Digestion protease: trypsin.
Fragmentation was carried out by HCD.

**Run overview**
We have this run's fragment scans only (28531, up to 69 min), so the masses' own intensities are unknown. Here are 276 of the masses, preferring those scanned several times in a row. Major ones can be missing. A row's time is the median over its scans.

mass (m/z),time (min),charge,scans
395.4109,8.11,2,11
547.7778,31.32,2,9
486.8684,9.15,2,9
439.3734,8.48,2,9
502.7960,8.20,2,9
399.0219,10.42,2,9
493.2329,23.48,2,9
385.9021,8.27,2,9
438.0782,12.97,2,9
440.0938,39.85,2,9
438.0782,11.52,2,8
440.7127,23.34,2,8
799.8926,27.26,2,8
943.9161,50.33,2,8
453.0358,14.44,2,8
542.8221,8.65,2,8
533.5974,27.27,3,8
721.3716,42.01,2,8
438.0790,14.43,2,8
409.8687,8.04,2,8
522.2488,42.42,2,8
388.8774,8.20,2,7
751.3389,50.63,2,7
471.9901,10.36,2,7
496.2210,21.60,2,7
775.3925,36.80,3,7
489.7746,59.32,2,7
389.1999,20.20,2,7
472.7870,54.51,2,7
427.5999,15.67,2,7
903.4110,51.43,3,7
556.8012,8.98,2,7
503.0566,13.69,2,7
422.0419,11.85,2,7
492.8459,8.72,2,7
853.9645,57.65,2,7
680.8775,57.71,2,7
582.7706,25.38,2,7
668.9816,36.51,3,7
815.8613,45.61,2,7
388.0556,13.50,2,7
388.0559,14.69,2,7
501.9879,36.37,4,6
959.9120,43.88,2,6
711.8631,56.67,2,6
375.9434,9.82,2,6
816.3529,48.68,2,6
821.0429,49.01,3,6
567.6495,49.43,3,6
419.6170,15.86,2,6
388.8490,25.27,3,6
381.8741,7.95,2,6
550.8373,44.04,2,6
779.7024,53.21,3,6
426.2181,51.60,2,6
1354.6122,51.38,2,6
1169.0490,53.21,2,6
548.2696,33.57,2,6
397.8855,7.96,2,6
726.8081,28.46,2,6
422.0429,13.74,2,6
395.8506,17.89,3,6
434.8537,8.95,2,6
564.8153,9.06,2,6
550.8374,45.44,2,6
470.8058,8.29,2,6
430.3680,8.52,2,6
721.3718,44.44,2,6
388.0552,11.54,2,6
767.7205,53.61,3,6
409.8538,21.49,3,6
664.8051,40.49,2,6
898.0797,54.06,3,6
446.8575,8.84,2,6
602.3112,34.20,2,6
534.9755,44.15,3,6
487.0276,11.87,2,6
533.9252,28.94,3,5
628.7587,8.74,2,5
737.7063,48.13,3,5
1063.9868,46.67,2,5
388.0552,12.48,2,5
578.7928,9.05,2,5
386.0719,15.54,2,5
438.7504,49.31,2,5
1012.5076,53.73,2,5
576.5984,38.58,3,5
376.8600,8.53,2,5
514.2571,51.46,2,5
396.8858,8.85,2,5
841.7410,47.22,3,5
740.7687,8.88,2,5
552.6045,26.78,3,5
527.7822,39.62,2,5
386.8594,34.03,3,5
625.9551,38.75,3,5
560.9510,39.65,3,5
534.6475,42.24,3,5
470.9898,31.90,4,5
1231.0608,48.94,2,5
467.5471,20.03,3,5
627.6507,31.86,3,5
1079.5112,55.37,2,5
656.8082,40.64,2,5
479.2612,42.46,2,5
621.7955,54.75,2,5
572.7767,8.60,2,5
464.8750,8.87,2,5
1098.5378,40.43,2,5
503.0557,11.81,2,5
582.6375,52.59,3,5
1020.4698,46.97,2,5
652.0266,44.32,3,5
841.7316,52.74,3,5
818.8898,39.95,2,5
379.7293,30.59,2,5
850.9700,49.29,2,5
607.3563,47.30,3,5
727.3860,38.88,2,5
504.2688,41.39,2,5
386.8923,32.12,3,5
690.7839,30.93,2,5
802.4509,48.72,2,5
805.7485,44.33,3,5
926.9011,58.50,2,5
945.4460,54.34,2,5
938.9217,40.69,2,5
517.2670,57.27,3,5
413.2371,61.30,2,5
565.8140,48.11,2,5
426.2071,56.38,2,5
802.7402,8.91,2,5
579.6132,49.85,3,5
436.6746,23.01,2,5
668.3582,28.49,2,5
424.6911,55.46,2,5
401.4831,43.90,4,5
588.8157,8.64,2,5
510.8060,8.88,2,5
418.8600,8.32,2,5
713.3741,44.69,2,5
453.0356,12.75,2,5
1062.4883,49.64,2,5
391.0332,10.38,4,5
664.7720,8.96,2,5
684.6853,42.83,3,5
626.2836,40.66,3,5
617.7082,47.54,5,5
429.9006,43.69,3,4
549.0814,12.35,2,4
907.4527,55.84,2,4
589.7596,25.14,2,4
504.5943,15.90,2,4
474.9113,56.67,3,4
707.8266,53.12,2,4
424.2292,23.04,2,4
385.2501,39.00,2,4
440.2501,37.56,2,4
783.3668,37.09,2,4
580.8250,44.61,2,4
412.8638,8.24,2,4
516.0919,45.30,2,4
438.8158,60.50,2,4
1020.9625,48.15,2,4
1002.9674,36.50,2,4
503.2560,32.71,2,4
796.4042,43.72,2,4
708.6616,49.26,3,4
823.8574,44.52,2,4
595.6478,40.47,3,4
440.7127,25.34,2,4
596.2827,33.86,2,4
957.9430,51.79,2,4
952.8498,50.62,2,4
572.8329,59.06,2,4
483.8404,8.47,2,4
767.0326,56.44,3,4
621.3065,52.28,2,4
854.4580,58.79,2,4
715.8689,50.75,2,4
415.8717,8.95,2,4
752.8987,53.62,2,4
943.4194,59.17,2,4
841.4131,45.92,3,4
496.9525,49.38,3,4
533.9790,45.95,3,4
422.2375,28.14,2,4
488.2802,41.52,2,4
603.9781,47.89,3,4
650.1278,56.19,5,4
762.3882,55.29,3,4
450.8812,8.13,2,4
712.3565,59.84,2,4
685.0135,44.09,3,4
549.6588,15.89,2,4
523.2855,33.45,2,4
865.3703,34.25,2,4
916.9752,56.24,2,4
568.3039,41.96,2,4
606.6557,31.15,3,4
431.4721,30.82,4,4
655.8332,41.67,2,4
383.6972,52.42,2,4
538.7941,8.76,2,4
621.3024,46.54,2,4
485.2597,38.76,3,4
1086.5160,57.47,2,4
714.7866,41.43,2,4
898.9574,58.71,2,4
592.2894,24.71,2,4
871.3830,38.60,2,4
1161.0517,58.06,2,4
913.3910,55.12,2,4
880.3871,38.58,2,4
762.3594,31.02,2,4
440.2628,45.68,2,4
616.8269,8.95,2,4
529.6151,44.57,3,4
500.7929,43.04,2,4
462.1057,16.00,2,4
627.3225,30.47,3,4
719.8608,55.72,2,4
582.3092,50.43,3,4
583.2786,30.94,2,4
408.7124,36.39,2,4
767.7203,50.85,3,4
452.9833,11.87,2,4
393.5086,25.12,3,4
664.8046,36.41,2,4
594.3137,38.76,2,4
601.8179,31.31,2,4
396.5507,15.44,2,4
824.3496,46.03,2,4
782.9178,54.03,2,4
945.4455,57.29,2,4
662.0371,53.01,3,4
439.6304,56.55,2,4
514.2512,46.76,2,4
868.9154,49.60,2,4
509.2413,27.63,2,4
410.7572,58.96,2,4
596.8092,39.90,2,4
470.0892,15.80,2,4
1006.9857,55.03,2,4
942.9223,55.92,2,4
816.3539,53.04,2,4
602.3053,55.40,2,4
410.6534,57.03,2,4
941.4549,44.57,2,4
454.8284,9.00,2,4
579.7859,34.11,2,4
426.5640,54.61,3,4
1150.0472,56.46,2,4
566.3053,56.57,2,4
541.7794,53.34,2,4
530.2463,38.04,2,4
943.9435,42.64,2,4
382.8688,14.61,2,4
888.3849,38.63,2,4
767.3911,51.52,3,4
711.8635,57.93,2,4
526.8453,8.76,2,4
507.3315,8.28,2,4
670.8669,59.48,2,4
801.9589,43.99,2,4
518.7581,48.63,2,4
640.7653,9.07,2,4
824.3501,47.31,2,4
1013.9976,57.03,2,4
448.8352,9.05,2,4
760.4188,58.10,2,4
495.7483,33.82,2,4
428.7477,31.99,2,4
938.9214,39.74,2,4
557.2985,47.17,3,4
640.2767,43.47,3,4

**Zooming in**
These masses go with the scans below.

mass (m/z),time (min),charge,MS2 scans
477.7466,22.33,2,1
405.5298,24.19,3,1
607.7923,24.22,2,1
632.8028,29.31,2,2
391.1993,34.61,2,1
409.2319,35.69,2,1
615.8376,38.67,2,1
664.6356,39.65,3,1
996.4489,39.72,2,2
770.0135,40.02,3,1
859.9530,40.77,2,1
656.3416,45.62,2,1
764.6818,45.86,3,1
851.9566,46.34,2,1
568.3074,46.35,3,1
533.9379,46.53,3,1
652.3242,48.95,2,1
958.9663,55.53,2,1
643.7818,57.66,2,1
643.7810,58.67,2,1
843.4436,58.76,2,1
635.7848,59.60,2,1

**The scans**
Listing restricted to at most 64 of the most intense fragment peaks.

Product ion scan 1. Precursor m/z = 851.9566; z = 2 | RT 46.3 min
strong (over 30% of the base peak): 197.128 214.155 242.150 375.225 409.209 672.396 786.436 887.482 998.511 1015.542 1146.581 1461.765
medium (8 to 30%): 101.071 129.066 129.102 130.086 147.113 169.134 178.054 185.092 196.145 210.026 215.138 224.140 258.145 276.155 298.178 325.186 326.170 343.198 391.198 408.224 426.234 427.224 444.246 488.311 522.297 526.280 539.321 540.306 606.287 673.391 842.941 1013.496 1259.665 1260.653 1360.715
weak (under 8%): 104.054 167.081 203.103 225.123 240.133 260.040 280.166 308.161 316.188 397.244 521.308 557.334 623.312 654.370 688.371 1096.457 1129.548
Assignment: QITTLMQTNPSIVEK
Match confidence: 99%
Alternative assignments: -
Fragment annotation:
214.16 → a2
1146.58 → y10
672.40 → y6
1461.77 → y13
887.48 → y8
242.15 → b2
1015.54 → y9
786.44 → y7
197.13 → int(IT-18)
375.23 → y3
998.51 → y9-17
426.23 → b4-18
1259.67 → y11
1360.72 → y12
298.18 → int(PSI)
276.16 → y2
258.15 → y2-18
185.09 → int(PS)
325.19 → b3-18
326.17 → b3-17
101.07 → a1
343.20 → b3
224.14 → b2-18
444.25 → b4
147.11 → y1
539.32 → b5-18
540.31 → b5-17
488.31 → y4
130.09 → y1-17
129.10 → y1-18
215.14 → int(IT)
280.17 → int(PSI-18)
557.33 → b5
167.08 → int(PS-18)
225.12 → b2-17
104.05 → imm. M
1129.55 → y10-17
397.24 → int(PSIV)
203.10 → int(TT)
316.19 → int(ITT)
688.37 → b6

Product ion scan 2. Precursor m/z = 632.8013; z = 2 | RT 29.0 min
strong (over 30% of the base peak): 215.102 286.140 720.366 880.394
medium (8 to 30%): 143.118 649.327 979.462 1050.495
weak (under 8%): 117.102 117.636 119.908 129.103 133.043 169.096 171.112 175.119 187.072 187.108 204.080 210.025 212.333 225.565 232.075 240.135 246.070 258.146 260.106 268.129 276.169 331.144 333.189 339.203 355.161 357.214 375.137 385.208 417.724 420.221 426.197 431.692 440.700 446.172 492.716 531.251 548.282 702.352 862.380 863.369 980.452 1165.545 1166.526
Assignment: VDAVC(cam)ATQSGTR
Match confidence: 99%
Alternative assignments: -
Fragment annotation:
880.39 → y8
286.14 → b3
720.37 → y7
215.10 → b2
649.33 → y6
979.46 → y9
143.12 → int(AV-28)
1050.50 → y10
548.28 → y5
420.22 → y4
357.21 → a4
862.38 → y8-18
187.11 → a2
385.21 → b4
175.12 → y1
863.37 → y8-17
440.70 → y8^2
258.15 → a3
331.14 → int(AVC(cam))
187.07 → int(DA)
260.11 → int(VC(cam))
333.19 → y3
171.11 → int(AV)
446.17 → int(DAVC(cam))
232.08 → int(C(cam)A)
268.13 → b3-18
133.04 → imm. C(cam)
204.08 → int(C(cam)A-28)
702.35 → y7-18
531.25 → y5-17
431.69 → y8-18^2
276.17 → y2

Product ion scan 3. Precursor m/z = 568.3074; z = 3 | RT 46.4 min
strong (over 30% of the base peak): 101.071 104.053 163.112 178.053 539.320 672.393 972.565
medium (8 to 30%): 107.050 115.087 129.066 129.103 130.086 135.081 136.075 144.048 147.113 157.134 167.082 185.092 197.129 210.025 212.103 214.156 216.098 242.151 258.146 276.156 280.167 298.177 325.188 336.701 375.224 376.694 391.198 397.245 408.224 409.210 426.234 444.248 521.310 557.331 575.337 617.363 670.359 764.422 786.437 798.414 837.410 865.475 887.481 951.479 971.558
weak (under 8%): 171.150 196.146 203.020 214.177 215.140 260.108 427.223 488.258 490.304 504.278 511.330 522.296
The same neutral mass as scan 1, in a different charge state and at about the same time. Shared peaks include that scan's b4, b5, y1, y2, y3, y6, y7 and y8.
Assignment: QITTLMQTNPSIVEK
Match confidence: 99%
Alternative assignments: -
Fragment annotation:
672.39 → y6
104.05 → imm. M
101.07 → a1
539.32 → b5-18
298.18 → int(PSI)
147.11 → y1
375.22 → y3
214.16 → a2
197.13 → int(IT-18)
185.09 → int(PS)
557.33 → b5
336.70 → y6^2
786.44 → y7
887.48 → y8
130.09 → y1-17
670.36 → b6-18
426.23 → b4-18
212.10 → int(NP)
575.34 → y5
242.15 → b2
129.10 → y1-18
276.16 → y2
397.25 → int(PSIV)
167.08 → int(PS-18)
280.17 → int(PSI-18)
258.15 → y2-18
798.41 → b7-18
444.25 → b4
216.10 → int(TN)
325.19 → b3-18
215.14 → int(IT)
260.11 → int(MQ)
427.22 → b4-17

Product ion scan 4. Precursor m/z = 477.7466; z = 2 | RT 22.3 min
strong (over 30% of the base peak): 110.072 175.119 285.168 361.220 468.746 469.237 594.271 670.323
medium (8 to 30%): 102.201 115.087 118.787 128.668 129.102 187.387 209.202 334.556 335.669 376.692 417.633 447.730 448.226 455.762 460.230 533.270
Assignment: AGRHGDSVR
Match confidence: 95%
Alternative assignments: -
Fragment annotation:
469.24 → p-17^2
110.07 → imm. H
594.27 → b6
361.22 → y3
175.12 → y1
670.32 → y6
468.75 → p-18^2
285.17 → b3
533.27 → y5
335.67 → y6^2

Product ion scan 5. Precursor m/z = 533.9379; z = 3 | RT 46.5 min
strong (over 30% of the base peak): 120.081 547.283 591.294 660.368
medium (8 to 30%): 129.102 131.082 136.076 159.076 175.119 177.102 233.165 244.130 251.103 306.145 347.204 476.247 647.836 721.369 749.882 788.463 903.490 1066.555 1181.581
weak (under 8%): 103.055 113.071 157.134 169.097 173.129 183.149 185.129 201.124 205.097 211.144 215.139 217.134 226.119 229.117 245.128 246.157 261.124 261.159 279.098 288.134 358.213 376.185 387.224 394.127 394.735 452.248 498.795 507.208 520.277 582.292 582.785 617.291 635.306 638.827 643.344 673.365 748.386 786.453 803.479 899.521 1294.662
Assignment: TGFIDYDKLAETAR
Match confidence: 99%
Alternative assignments: -
Fragment annotation:
120.08 → imm. F
547.28 → y5
660.37 → y6
591.29 → y10^2
647.84 → y11^2
233.17 → int(FI-28)
903.49 → y8
159.08 → b2
788.46 → y7
1181.58 → y10
131.08 → a2
306.15 → b3
476.25 → y4
251.10 → int(DY-28)
347.20 → y3
749.88 → y13^2
136.08 → imm. Y
175.12 → y1
1066.56 → y9
177.10 → int(GF-28)
244.13 → int(DK)
721.37 → y12^2
394.74 → y7^2
452.25 → y8^2
229.12 → int(ID)
279.10 → int(DY)
205.10 → int(GF)
376.19 → int(FID)
201.12 → int(ID-28)
157.13 → int(LA-28)
394.13 → int(DYD)
261.16 → int(FI)
288.13 → b3-18
582.79 → y10-17^2
582.29 → y10-18^2
507.21 → int(IDYD)
520.28 → int(YDKL)
246.16 → y2
185.13 → int(LA)
638.83 → y11-18^2
1294.66 → y11
643.34 → y6-17

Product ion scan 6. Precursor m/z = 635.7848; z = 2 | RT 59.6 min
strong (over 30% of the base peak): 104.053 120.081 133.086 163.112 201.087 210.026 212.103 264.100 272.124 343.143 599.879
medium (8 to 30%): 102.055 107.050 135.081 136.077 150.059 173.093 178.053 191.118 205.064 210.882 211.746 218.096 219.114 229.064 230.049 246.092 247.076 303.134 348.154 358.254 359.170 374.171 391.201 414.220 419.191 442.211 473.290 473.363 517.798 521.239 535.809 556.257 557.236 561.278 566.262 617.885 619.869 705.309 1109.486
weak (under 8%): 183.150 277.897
Assignment: AEAFFPNMVNM
Match confidence: 99%
Alternative assignments: -
Fragment annotation:
343.14 → int(PNM)
272.12 → b3
201.09 → b2
120.08 → imm. F
264.10 → y2
104.05 → imm. M
150.06 → y1
442.21 → int(PNMV)
247.08 → y2-17
173.09 → a2
419.19 → b4
705.31 → y6
102.06 → imm. E
391.20 → a4
246.09 → y2-18
556.26 → int(PNMVN)
348.15 → int(EAF)
359.17 → int(FPN)
566.26 → b5

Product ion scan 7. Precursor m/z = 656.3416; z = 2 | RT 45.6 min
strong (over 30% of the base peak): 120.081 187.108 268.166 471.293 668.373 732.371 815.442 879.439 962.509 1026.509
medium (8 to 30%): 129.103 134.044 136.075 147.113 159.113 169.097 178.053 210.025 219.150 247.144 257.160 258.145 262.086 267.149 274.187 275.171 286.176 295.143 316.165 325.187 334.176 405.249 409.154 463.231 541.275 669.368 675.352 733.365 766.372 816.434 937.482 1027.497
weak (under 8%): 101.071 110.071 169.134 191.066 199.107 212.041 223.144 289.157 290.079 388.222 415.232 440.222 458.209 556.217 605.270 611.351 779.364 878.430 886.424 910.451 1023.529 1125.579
Assignment: VSVFFGGM(ox)PVQK
Match confidence: 99%
Alternative assignments: -
Fragment annotation:
732.37 → y7
268.17 → b3-18
120.08 → imm. F
879.44 → y8
471.29 → y4
815.44 → y8-64
668.37 → y7-64
962.51 → y9-64
187.11 → b2
1026.51 → y9
219.15 → int(VF-28)
267.15 → int(FF-28)
159.11 → a2
325.19 → int(PVQ)
129.10 → y1-18
675.35 → y6
275.17 → y2
286.18 → b3
295.14 → int(FF)
334.18 → int(SVF)
316.17 → int(SVF-18)
247.14 → int(VF)
258.15 → y2-17
169.10 → b2-18
147.11 → y1
409.15 → int(FGGM(ox))
262.09 → int(GGM(ox))
257.16 → y2-18
611.35 → y6-64
101.07 → imm. Q
440.22 → y8^2
415.23 → b4-18
1125.58 → y10

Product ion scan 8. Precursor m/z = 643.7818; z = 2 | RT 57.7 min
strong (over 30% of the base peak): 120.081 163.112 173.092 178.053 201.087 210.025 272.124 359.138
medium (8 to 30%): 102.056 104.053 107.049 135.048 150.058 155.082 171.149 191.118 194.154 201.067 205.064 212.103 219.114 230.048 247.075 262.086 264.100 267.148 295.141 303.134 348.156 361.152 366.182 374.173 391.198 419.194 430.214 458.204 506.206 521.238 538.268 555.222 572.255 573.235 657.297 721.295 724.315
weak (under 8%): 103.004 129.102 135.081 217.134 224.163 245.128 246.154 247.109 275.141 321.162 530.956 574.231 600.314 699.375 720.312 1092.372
Against scan 6, the neutral mass is about 15.99 Da heavier. The peaks in common include scan 6's b2, b3, b4, y1 and y2. Shifted by that mass: scan 6's y6 to 721.30.
Assignment: AEAFFPNM(ox)VNM
Match confidence: 99%
Alternative assignments: -
Fragment annotation:
201.09 → b2
272.12 → b3
359.14 → int(PNM(ox))
120.08 → imm. F
173.09 → a2
391.20 → a4
264.10 → y2
721.30 → y6
458.20 → int(PNM(ox)V)
150.06 → y1
247.08 → y2-17
419.19 → b4
657.30 → y6-64
104.05 → imm. M
348.16 → int(EAF)
361.15 → int(NM(ox)V)
366.18 → int(AFF)
102.06 → imm. E
506.21 → int(FPNM(ox))

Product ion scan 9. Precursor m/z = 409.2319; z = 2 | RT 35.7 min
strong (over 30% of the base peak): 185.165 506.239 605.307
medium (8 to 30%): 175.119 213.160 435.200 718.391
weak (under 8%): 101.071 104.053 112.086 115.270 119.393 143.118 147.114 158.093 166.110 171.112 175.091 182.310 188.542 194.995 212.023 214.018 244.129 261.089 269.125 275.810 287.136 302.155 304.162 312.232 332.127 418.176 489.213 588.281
Assignment: VIVAMER
Match confidence: 99%
Alternative assignments: -
Fragment annotation:
605.31 → y5
185.17 → a2
506.24 → y4
175.12 → y1
213.16 → b2
718.39 → y6
435.20 → y3
287.14 → y2-17
588.28 → y5-17
418.18 → y3-17
489.21 → y4-17
261.09 → int(ME)
171.11 → int(VA)
158.09 → y1-17
104.05 → imm. M
304.16 → y2
143.12 → int(VA-28)
302.16 → int(VAM)
332.13 → int(AME)
112.09 → imm. R-17

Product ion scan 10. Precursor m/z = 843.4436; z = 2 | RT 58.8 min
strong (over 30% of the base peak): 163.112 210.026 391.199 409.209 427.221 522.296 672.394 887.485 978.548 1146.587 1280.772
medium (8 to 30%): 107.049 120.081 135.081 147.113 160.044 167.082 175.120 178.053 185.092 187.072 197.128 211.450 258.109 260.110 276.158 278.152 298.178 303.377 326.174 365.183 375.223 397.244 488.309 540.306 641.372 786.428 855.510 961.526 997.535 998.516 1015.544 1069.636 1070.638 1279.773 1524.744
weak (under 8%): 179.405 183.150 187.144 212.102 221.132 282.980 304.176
Compared with scan 1, the neutral mass is about 17.03 Da lighter. The peaks in common include scan 1's y1, y2, y3, y4, y6, y8, y9 and y10. Shifted by that mass: scan 1's b3 to 326.17, b4 to 427.22, b5 to 540.31.
Assignment: (pyro)-QITTLMQTNPSIVEK
Match confidence: 99%
Alternative assignments: -
Fragment annotation:
409.21 → b4-18
1146.59 → y10
522.30 → b5-18
672.39 → y6
887.49 → y8
427.22 → b4
540.31 → b5
375.22 → y3
1015.54 → y9
167.08 → int(PS-18)
326.17 → b3
998.52 → y9-17
298.18 → a3
185.09 → int(PS)
488.31 → y4
397.24 → int(PSIV)
997.54 → y9-18
276.16 → y2
147.11 → y1
197.13 → a2
212.10 → int(NP)

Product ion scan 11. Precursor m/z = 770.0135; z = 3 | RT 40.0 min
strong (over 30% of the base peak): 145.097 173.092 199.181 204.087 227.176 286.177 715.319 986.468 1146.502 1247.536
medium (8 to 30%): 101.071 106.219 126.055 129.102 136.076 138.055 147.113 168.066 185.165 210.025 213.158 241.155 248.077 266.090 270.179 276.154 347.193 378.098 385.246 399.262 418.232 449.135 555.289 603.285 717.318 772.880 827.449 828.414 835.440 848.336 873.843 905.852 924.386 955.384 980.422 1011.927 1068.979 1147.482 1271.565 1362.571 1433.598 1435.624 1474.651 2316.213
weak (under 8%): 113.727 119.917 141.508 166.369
Assignment: TAILVDDM(ox)ADTC(cam)GTIC(cam)HAAEK
Match confidence: 99%
Alternative assignments: -
Fragment annotation:
173.09 → b2
286.18 → b3
145.10 → a2
715.32 → y6
986.47 → y9
1146.50 → y10
1247.54 → y11
199.18 → int(IL-28)
227.18 → int(IL)
905.85 → y16^2
955.38 → y17^2
555.29 → y5
1362.57 → y12
378.10 → int(DDM(ox))
347.19 → y3
1433.60 → y13
399.26 → b4
1011.93 → y18^2
848.34 → y15^2
828.41 → y7
418.23 → y4
717.32 → y13^2
185.17 → int(LV-28)
449.14 → int(DDM(ox)A)
129.10 → y1-18
276.15 → y2
147.11 → y1
213.16 → int(LV)

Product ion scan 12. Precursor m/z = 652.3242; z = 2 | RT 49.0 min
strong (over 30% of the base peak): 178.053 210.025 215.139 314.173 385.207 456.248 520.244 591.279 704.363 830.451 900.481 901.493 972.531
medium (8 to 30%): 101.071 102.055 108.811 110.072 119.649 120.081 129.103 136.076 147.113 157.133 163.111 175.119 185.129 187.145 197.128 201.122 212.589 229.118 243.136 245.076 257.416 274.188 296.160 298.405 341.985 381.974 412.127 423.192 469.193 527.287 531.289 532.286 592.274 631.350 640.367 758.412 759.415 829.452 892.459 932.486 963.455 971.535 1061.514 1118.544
Assignment: ELEDLLAPM(ox)EK
Match confidence: 99%
Alternative assignments: -
Fragment annotation:
520.24 → y4
215.14 → a2
456.25 → y4-64
591.28 → y5
704.36 → y6
102.06 → a1
469.19 → b4-18
243.14 → b2
147.11 → y1
129.10 → y1-18
1061.51 → y9
423.19 → y3
932.49 → y8
640.37 → y6-64

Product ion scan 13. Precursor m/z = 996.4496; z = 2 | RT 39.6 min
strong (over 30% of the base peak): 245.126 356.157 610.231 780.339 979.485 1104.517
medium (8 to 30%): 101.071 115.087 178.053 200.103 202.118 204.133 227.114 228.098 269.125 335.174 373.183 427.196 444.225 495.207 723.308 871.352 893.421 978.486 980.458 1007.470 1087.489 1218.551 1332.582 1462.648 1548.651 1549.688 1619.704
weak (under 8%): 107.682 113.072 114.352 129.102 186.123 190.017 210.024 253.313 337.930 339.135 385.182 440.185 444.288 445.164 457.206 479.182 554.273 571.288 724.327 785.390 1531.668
Assignment: SR(cit)QASENNPNLGIDC(cam)MGK
Match confidence: 90%
Alternative assignments: -
Fragment annotation:
1104.52 → y10
780.34 → y7
610.23 → y5
356.16 → b3-17
245.13 → b2
495.21 → y4
893.42 → y8
204.13 → y2
1332.58 → y12
1218.55 → y11
227.11 → b2-18
228.10 → b2-17
1548.65 → y14
373.18 → b3
101.07 → imm. Q
335.17 → y3
200.10 → int(QA)
1619.70 → y15
1007.47 → y9
427.20 → b4-17
1087.49 → y10-17
444.23 → b4
723.31 → y6
871.35 → b8-17
129.10 → y1-18
1531.67 → y14-17
440.19 → int(NNPN)
186.12 → y2-18
445.16 → int(SENN)

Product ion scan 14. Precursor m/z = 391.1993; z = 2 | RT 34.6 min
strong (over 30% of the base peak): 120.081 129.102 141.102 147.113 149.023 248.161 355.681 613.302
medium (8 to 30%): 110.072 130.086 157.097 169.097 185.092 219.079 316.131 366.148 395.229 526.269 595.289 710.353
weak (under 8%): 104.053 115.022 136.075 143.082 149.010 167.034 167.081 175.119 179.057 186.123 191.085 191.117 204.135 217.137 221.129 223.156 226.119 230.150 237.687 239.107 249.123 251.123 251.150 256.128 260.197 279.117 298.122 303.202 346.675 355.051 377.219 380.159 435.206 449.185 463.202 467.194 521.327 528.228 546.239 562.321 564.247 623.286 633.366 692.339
Assignment: APSMFTK
Match confidence: 99%
Alternative assignments: -
Fragment annotation:
613.30 → y5
355.68 → y6^2
141.10 → a2
120.08 → imm. F
248.16 → y2
147.11 → y1
129.10 → y1-18
130.09 → y1-17
395.23 → y3
710.35 → y6
526.27 → y4
185.09 → int(PS)
169.10 → b2
316.13 → int(PSM)
157.10 → int(PS-28)
219.08 → int(SM)
366.15 → int(SMF)
595.29 → y5-18
230.15 → y2-18
463.20 → int(PSMF)
249.12 → int(FT)
191.09 → int(SM-28)
298.12 → int(PSM-18)
467.19 → int(SMFT)
104.05 → imm. M
377.22 → y3-18
167.08 → int(PS-18)
692.34 → y6-18
346.68 → y6-18^2
279.12 → int(MF)
221.13 → int(FT-28)
564.25 → int(PSMFT)
251.12 → int(MF-28)
256.13 → b3

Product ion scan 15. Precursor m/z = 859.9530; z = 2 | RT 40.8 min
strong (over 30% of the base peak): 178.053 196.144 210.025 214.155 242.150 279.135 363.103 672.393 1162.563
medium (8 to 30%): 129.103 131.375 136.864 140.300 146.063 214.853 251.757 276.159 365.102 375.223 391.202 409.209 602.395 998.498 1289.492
Relative to scan 3, this peptide measures about 15.99 Da heavier. Shared peaks include scan 3's b2, y2, y3 and y6.
Assignment: QITTLM(ox)QTNPSIVEK
Match confidence: 90%
Alternative assignments: -
Fragment annotation:
214.16 → a2
672.39 → y6
242.15 → b2
375.22 → y3
276.16 → y2
129.10 → y1-18

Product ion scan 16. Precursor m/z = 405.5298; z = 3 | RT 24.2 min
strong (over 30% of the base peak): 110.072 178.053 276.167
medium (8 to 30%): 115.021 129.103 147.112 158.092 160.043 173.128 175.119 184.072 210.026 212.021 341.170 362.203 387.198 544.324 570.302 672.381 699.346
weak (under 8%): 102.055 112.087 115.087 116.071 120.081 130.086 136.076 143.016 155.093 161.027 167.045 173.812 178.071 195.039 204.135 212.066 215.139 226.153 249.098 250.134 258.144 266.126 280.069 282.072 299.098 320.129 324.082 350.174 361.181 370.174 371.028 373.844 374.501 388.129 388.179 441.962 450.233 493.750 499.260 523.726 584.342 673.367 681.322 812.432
Assignment: NNSSIEAHNTK
Match confidence: 99%
Alternative assignments: -
Fragment annotation:
110.07 → imm. H
129.10 → y1-18
699.35 → y6
570.30 → y5
147.11 → y1
362.20 → y3
341.17 → y6-18^2
130.09 → y1-17
499.26 → y4
212.07 → b2-17
350.17 → y6^2
681.32 → y6-18
812.43 → y7
250.13 → y4^2
116.07 → y2-17^2
299.10 → b3-17
102.06 → imm. E
450.23 → y8^2
493.75 → y9^2

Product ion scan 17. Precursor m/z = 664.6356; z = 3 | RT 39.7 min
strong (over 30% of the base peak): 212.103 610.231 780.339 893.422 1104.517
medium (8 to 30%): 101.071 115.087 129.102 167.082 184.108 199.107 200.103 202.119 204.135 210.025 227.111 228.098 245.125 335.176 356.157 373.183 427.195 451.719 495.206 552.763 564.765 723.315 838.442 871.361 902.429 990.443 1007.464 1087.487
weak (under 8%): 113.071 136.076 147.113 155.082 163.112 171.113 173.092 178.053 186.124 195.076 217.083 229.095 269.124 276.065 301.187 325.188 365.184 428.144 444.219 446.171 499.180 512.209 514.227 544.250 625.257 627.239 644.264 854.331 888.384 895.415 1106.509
Same neutral mass as scan 13, in a different charge state and at about the same time. Recurring here: scan 13's y3, y4, y5, y6, y7, y8, y9 and y10.
Assignment: SR(cit)QASENNPNLGIDC(cam)MGK
Match confidence: 90%
Alternative assignments: -
Fragment annotation:
780.34 → y7
610.23 → y5
212.10 → int(NP)
893.42 → y8
1104.52 → y10
495.21 → y4
356.16 → b3-17
204.14 → y2
1007.46 → y9
245.13 → b2
723.32 → y6
228.10 → b2-17
552.76 → y10^2
101.07 → imm. Q
200.10 → int(QA)
1087.49 → y10-17
335.18 → y3
184.11 → int(NP-28)
227.11 → b2-18
373.18 → b3
129.10 → y1-18
990.44 → y9-17
427.20 → b4-17
871.36 → b8-17
325.19 → int(PNL)
444.22 → b4
888.38 → b8
276.07 → int(DC(cam))
544.25 → y10-17^2
229.10 → int(NN)
217.08 → int(SE)
147.11 → y1
186.12 → y2-18
514.23 → b5-17
446.17 → int(GIDC(cam))
171.11 → int(LG)

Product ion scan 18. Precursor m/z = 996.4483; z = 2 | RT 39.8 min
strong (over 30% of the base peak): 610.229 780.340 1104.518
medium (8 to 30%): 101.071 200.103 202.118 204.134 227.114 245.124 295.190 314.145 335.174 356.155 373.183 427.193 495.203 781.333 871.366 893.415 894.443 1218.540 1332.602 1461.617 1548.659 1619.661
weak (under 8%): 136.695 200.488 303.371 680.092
Same precursor as scan 13 and at about the same time. A modification may sit on another residue here, which would move the fragments between the two sites. Recurring here: that scan's y4, y5, y7, y8, y10, y11, y12 and y14.
Assignment: SRQ(deam)ASENNPNLGIDC(cam)MGK
Match confidence: 90%
Alternative assignments: -
Fragment annotation:
1104.52 → y10
780.34 → y7
610.23 → y5
495.20 → y4
893.42 → y8
356.16 → b3-17
1332.60 → y12
204.13 → y2
373.18 → b3
1548.66 → y14
427.19 → b4-17
1218.54 → y11
871.37 → b8-17
335.17 → y3
227.11 → b2-17

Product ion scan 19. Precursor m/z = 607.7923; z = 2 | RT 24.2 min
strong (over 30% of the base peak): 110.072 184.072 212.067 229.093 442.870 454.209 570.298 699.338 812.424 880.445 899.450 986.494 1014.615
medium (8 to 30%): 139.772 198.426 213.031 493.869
The same neutral mass as scan 16, in a different charge state and at about the same time. Shared peaks include that scan's y5, y6 and y7.
Assignment: NNSSIEAHNTK
Match confidence: 99%
Alternative assignments: -
Fragment annotation:
229.09 → b2
986.49 → y9
899.45 → y8
212.07 → b2-17
699.34 → y6
110.07 → imm. H
812.42 → y7
570.30 → y5

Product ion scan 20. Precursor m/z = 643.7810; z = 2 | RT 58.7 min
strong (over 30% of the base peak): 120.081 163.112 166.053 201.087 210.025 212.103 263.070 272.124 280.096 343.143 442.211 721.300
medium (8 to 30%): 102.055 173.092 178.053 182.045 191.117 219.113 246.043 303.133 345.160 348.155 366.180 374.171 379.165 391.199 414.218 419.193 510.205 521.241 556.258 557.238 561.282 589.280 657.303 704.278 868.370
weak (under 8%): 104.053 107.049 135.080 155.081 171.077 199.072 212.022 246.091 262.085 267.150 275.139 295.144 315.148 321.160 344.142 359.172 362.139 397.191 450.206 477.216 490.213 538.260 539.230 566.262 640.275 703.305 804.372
The same precursor as scan 8. A modification may sit on another residue here, which would move the fragments between the two sites. The peaks in common include scan 8's b2, b3, b4 and y6.
Assignment: AEAFFPNMVNM(ox)
Match confidence: 99%
Alternative assignments: -
Fragment annotation:
201.09 → b2
272.12 → b3
280.10 → y2
343.14 → int(PNM)
212.10 → int(PN)
120.08 → imm. F
721.30 → y6
166.05 → y1
263.07 → y2-17
442.21 → int(PNMV)
219.11 → int(AF)
173.09 → a2
419.19 → b4
391.20 → a4
348.16 → int(EAF)
191.12 → int(AF-28)
366.18 → int(AFF)
704.28 → y6-17
379.17 → y3
556.26 → int(PNMVN)
657.30 → y6-64
345.16 → int(NMV)
868.37 → y7
102.06 → imm. E
510.21 → y4
490.21 → int(FPNM)
267.15 → int(FF-28)
104.05 → imm. M
362.14 → y3-17
262.09 → y2-18
295.14 → int(FF)
359.17 → int(FPN)
566.26 → b5
804.37 → y7-64
246.09 → int(NM)

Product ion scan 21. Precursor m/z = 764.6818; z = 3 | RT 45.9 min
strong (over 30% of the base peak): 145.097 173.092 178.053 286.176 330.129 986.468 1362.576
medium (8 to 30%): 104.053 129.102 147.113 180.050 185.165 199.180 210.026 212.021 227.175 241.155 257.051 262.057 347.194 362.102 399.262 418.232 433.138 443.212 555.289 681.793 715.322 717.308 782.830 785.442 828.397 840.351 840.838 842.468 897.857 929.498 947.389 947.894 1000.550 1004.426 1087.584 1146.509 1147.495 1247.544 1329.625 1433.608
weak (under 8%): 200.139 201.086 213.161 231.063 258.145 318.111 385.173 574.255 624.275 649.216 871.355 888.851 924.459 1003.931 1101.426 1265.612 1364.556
Relative to scan 11, this peptide measures about 16.00 Da lighter. The peaks in common include scan 11's y6, y7, y9, y10, y11, y12, y13 and y13^2. Shifted by that mass, divided by the ion's charge: that scan's y15^2 to 840.35, y16^2 to 897.86, y17^2 to 947.39, y18^2 to 1003.93.
Assignment: TAILVDDMADTC(cam)GTIC(cam)HAAEK
Match confidence: 99%
Alternative assignments: -
Fragment annotation:
173.09 → b2
286.18 → b3
145.10 → a2
986.47 → y9
1362.58 → y12
330.13 → int(VDD)
1146.51 → y10
715.32 → y6
1247.54 → y11
947.89 → y17^2+i
129.10 → y1-18
199.18 → int(IL-28)
1433.61 → y13
897.86 → y16^2
399.26 → b4
185.17 → int(LV-28)
104.05 → imm. M
227.18 → int(IL)
840.35 → y15^2
947.39 → y17^2
362.10 → int(DDM)
418.23 → y4
347.19 → y3
555.29 → y5
717.31 → y13^2
433.14 → int(DDMA)
147.11 → y1
828.40 → y7
1004.43 → y18^2+i
782.83 → y14^2
681.79 → y12^2
443.21 → int(LVDD)
213.16 → int(LV)
318.11 → int(DMA)
888.85 → y16-18^2
201.09 → int(AE)
1003.93 → y18^2
258.15 → y2-18
624.28 → y11^2
231.06 → int(DD)

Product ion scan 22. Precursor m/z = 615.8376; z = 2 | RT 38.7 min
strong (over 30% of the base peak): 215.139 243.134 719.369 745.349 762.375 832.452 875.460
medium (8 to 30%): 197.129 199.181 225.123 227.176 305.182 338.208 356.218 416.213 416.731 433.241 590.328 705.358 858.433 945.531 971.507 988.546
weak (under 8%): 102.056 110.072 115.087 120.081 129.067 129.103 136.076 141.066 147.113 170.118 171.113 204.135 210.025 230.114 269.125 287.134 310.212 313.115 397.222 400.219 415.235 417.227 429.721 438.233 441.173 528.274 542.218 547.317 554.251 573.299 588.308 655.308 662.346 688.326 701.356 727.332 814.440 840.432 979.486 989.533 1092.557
Assignment: ELIIGDR(cit)QTGK
Match confidence: 90%
Alternative assignments: -
Fragment annotation:
243.13 → b2
215.14 → a2
762.38 → y7
875.46 → y8
745.35 → y7-17
433.24 → y4
858.43 → y8-17
199.18 → int(LI-28)
356.22 → b3
305.18 → y3
225.12 → b2-18
416.21 → y4-17
338.21 → b3-18
988.55 → y9
590.33 → y5
971.51 → y9-17
227.18 → int(LI)
705.36 → y6
204.14 → y2
415.24 → y4-18
129.10 → y1-18
573.30 → y5-17
147.11 → y1
269.13 → int(QTG-18)
230.11 → int(QT)
102.06 → a1
438.23 → y8^2
287.13 → int(QTG)
429.72 → y8-17^2
171.11 → int(IG)
688.33 → y6-17

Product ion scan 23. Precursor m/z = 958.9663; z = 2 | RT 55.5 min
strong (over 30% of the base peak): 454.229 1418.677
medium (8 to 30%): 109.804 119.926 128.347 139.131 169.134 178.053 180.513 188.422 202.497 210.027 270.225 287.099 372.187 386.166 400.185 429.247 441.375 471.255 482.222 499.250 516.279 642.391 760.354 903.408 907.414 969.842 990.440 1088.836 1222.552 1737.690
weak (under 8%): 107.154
Assignment: VGDNLPVSDLFEDSPANK
Match confidence: 90%
Alternative assignments: -
Fragment annotation:
1418.68 → y13
429.25 → y4
1222.55 → y11
499.25 → b5
516.28 → y5
471.26 → a5
386.17 → b4
907.41 → y8
287.10 → int(GDN)
400.19 → int(GDNL)
760.35 → y7
482.22 → b5-17

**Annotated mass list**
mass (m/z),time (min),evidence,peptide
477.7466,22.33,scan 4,AGRHGDSVR
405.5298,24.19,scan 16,NNSSIEAHNTK
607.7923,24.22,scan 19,NNSSIEAHNTK
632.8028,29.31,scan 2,VDAVC(cam)ATQSGTR
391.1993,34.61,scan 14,APSMFTK
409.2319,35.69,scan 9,VIVAMER
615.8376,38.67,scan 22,ELIIGDR(cit)QTGK
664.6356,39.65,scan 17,SR(cit)QASENNPNLGIDC(cam)MGK
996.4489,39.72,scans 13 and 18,SR(cit)QASENNPNLGIDC(cam)MGK
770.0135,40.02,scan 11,TAILVDDM(ox)ADTC(cam)GTIC(cam)HAAEK
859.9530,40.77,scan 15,QITTLM(ox)QTNPSIVEK
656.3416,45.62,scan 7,VSVFFGGM(ox)PVQK
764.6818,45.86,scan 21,TAILVDDMADTC(cam)GTIC(cam)HAAEK
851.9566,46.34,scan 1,QITTLMQTNPSIVEK
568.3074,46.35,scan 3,QITTLMQTNPSIVEK
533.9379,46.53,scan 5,TGFIDYDKLAETAR
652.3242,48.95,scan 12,ELEDLLAPM(ox)EK
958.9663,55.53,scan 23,VGDNLPVSDLFEDSPANK
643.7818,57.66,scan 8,AEAFFPNM(ox)VNM
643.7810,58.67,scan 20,AEAFFPNMVNM(ox)
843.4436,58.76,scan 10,(pyro)-QITTLMQTNPSIVEK
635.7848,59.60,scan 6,AEAFFPNMVNM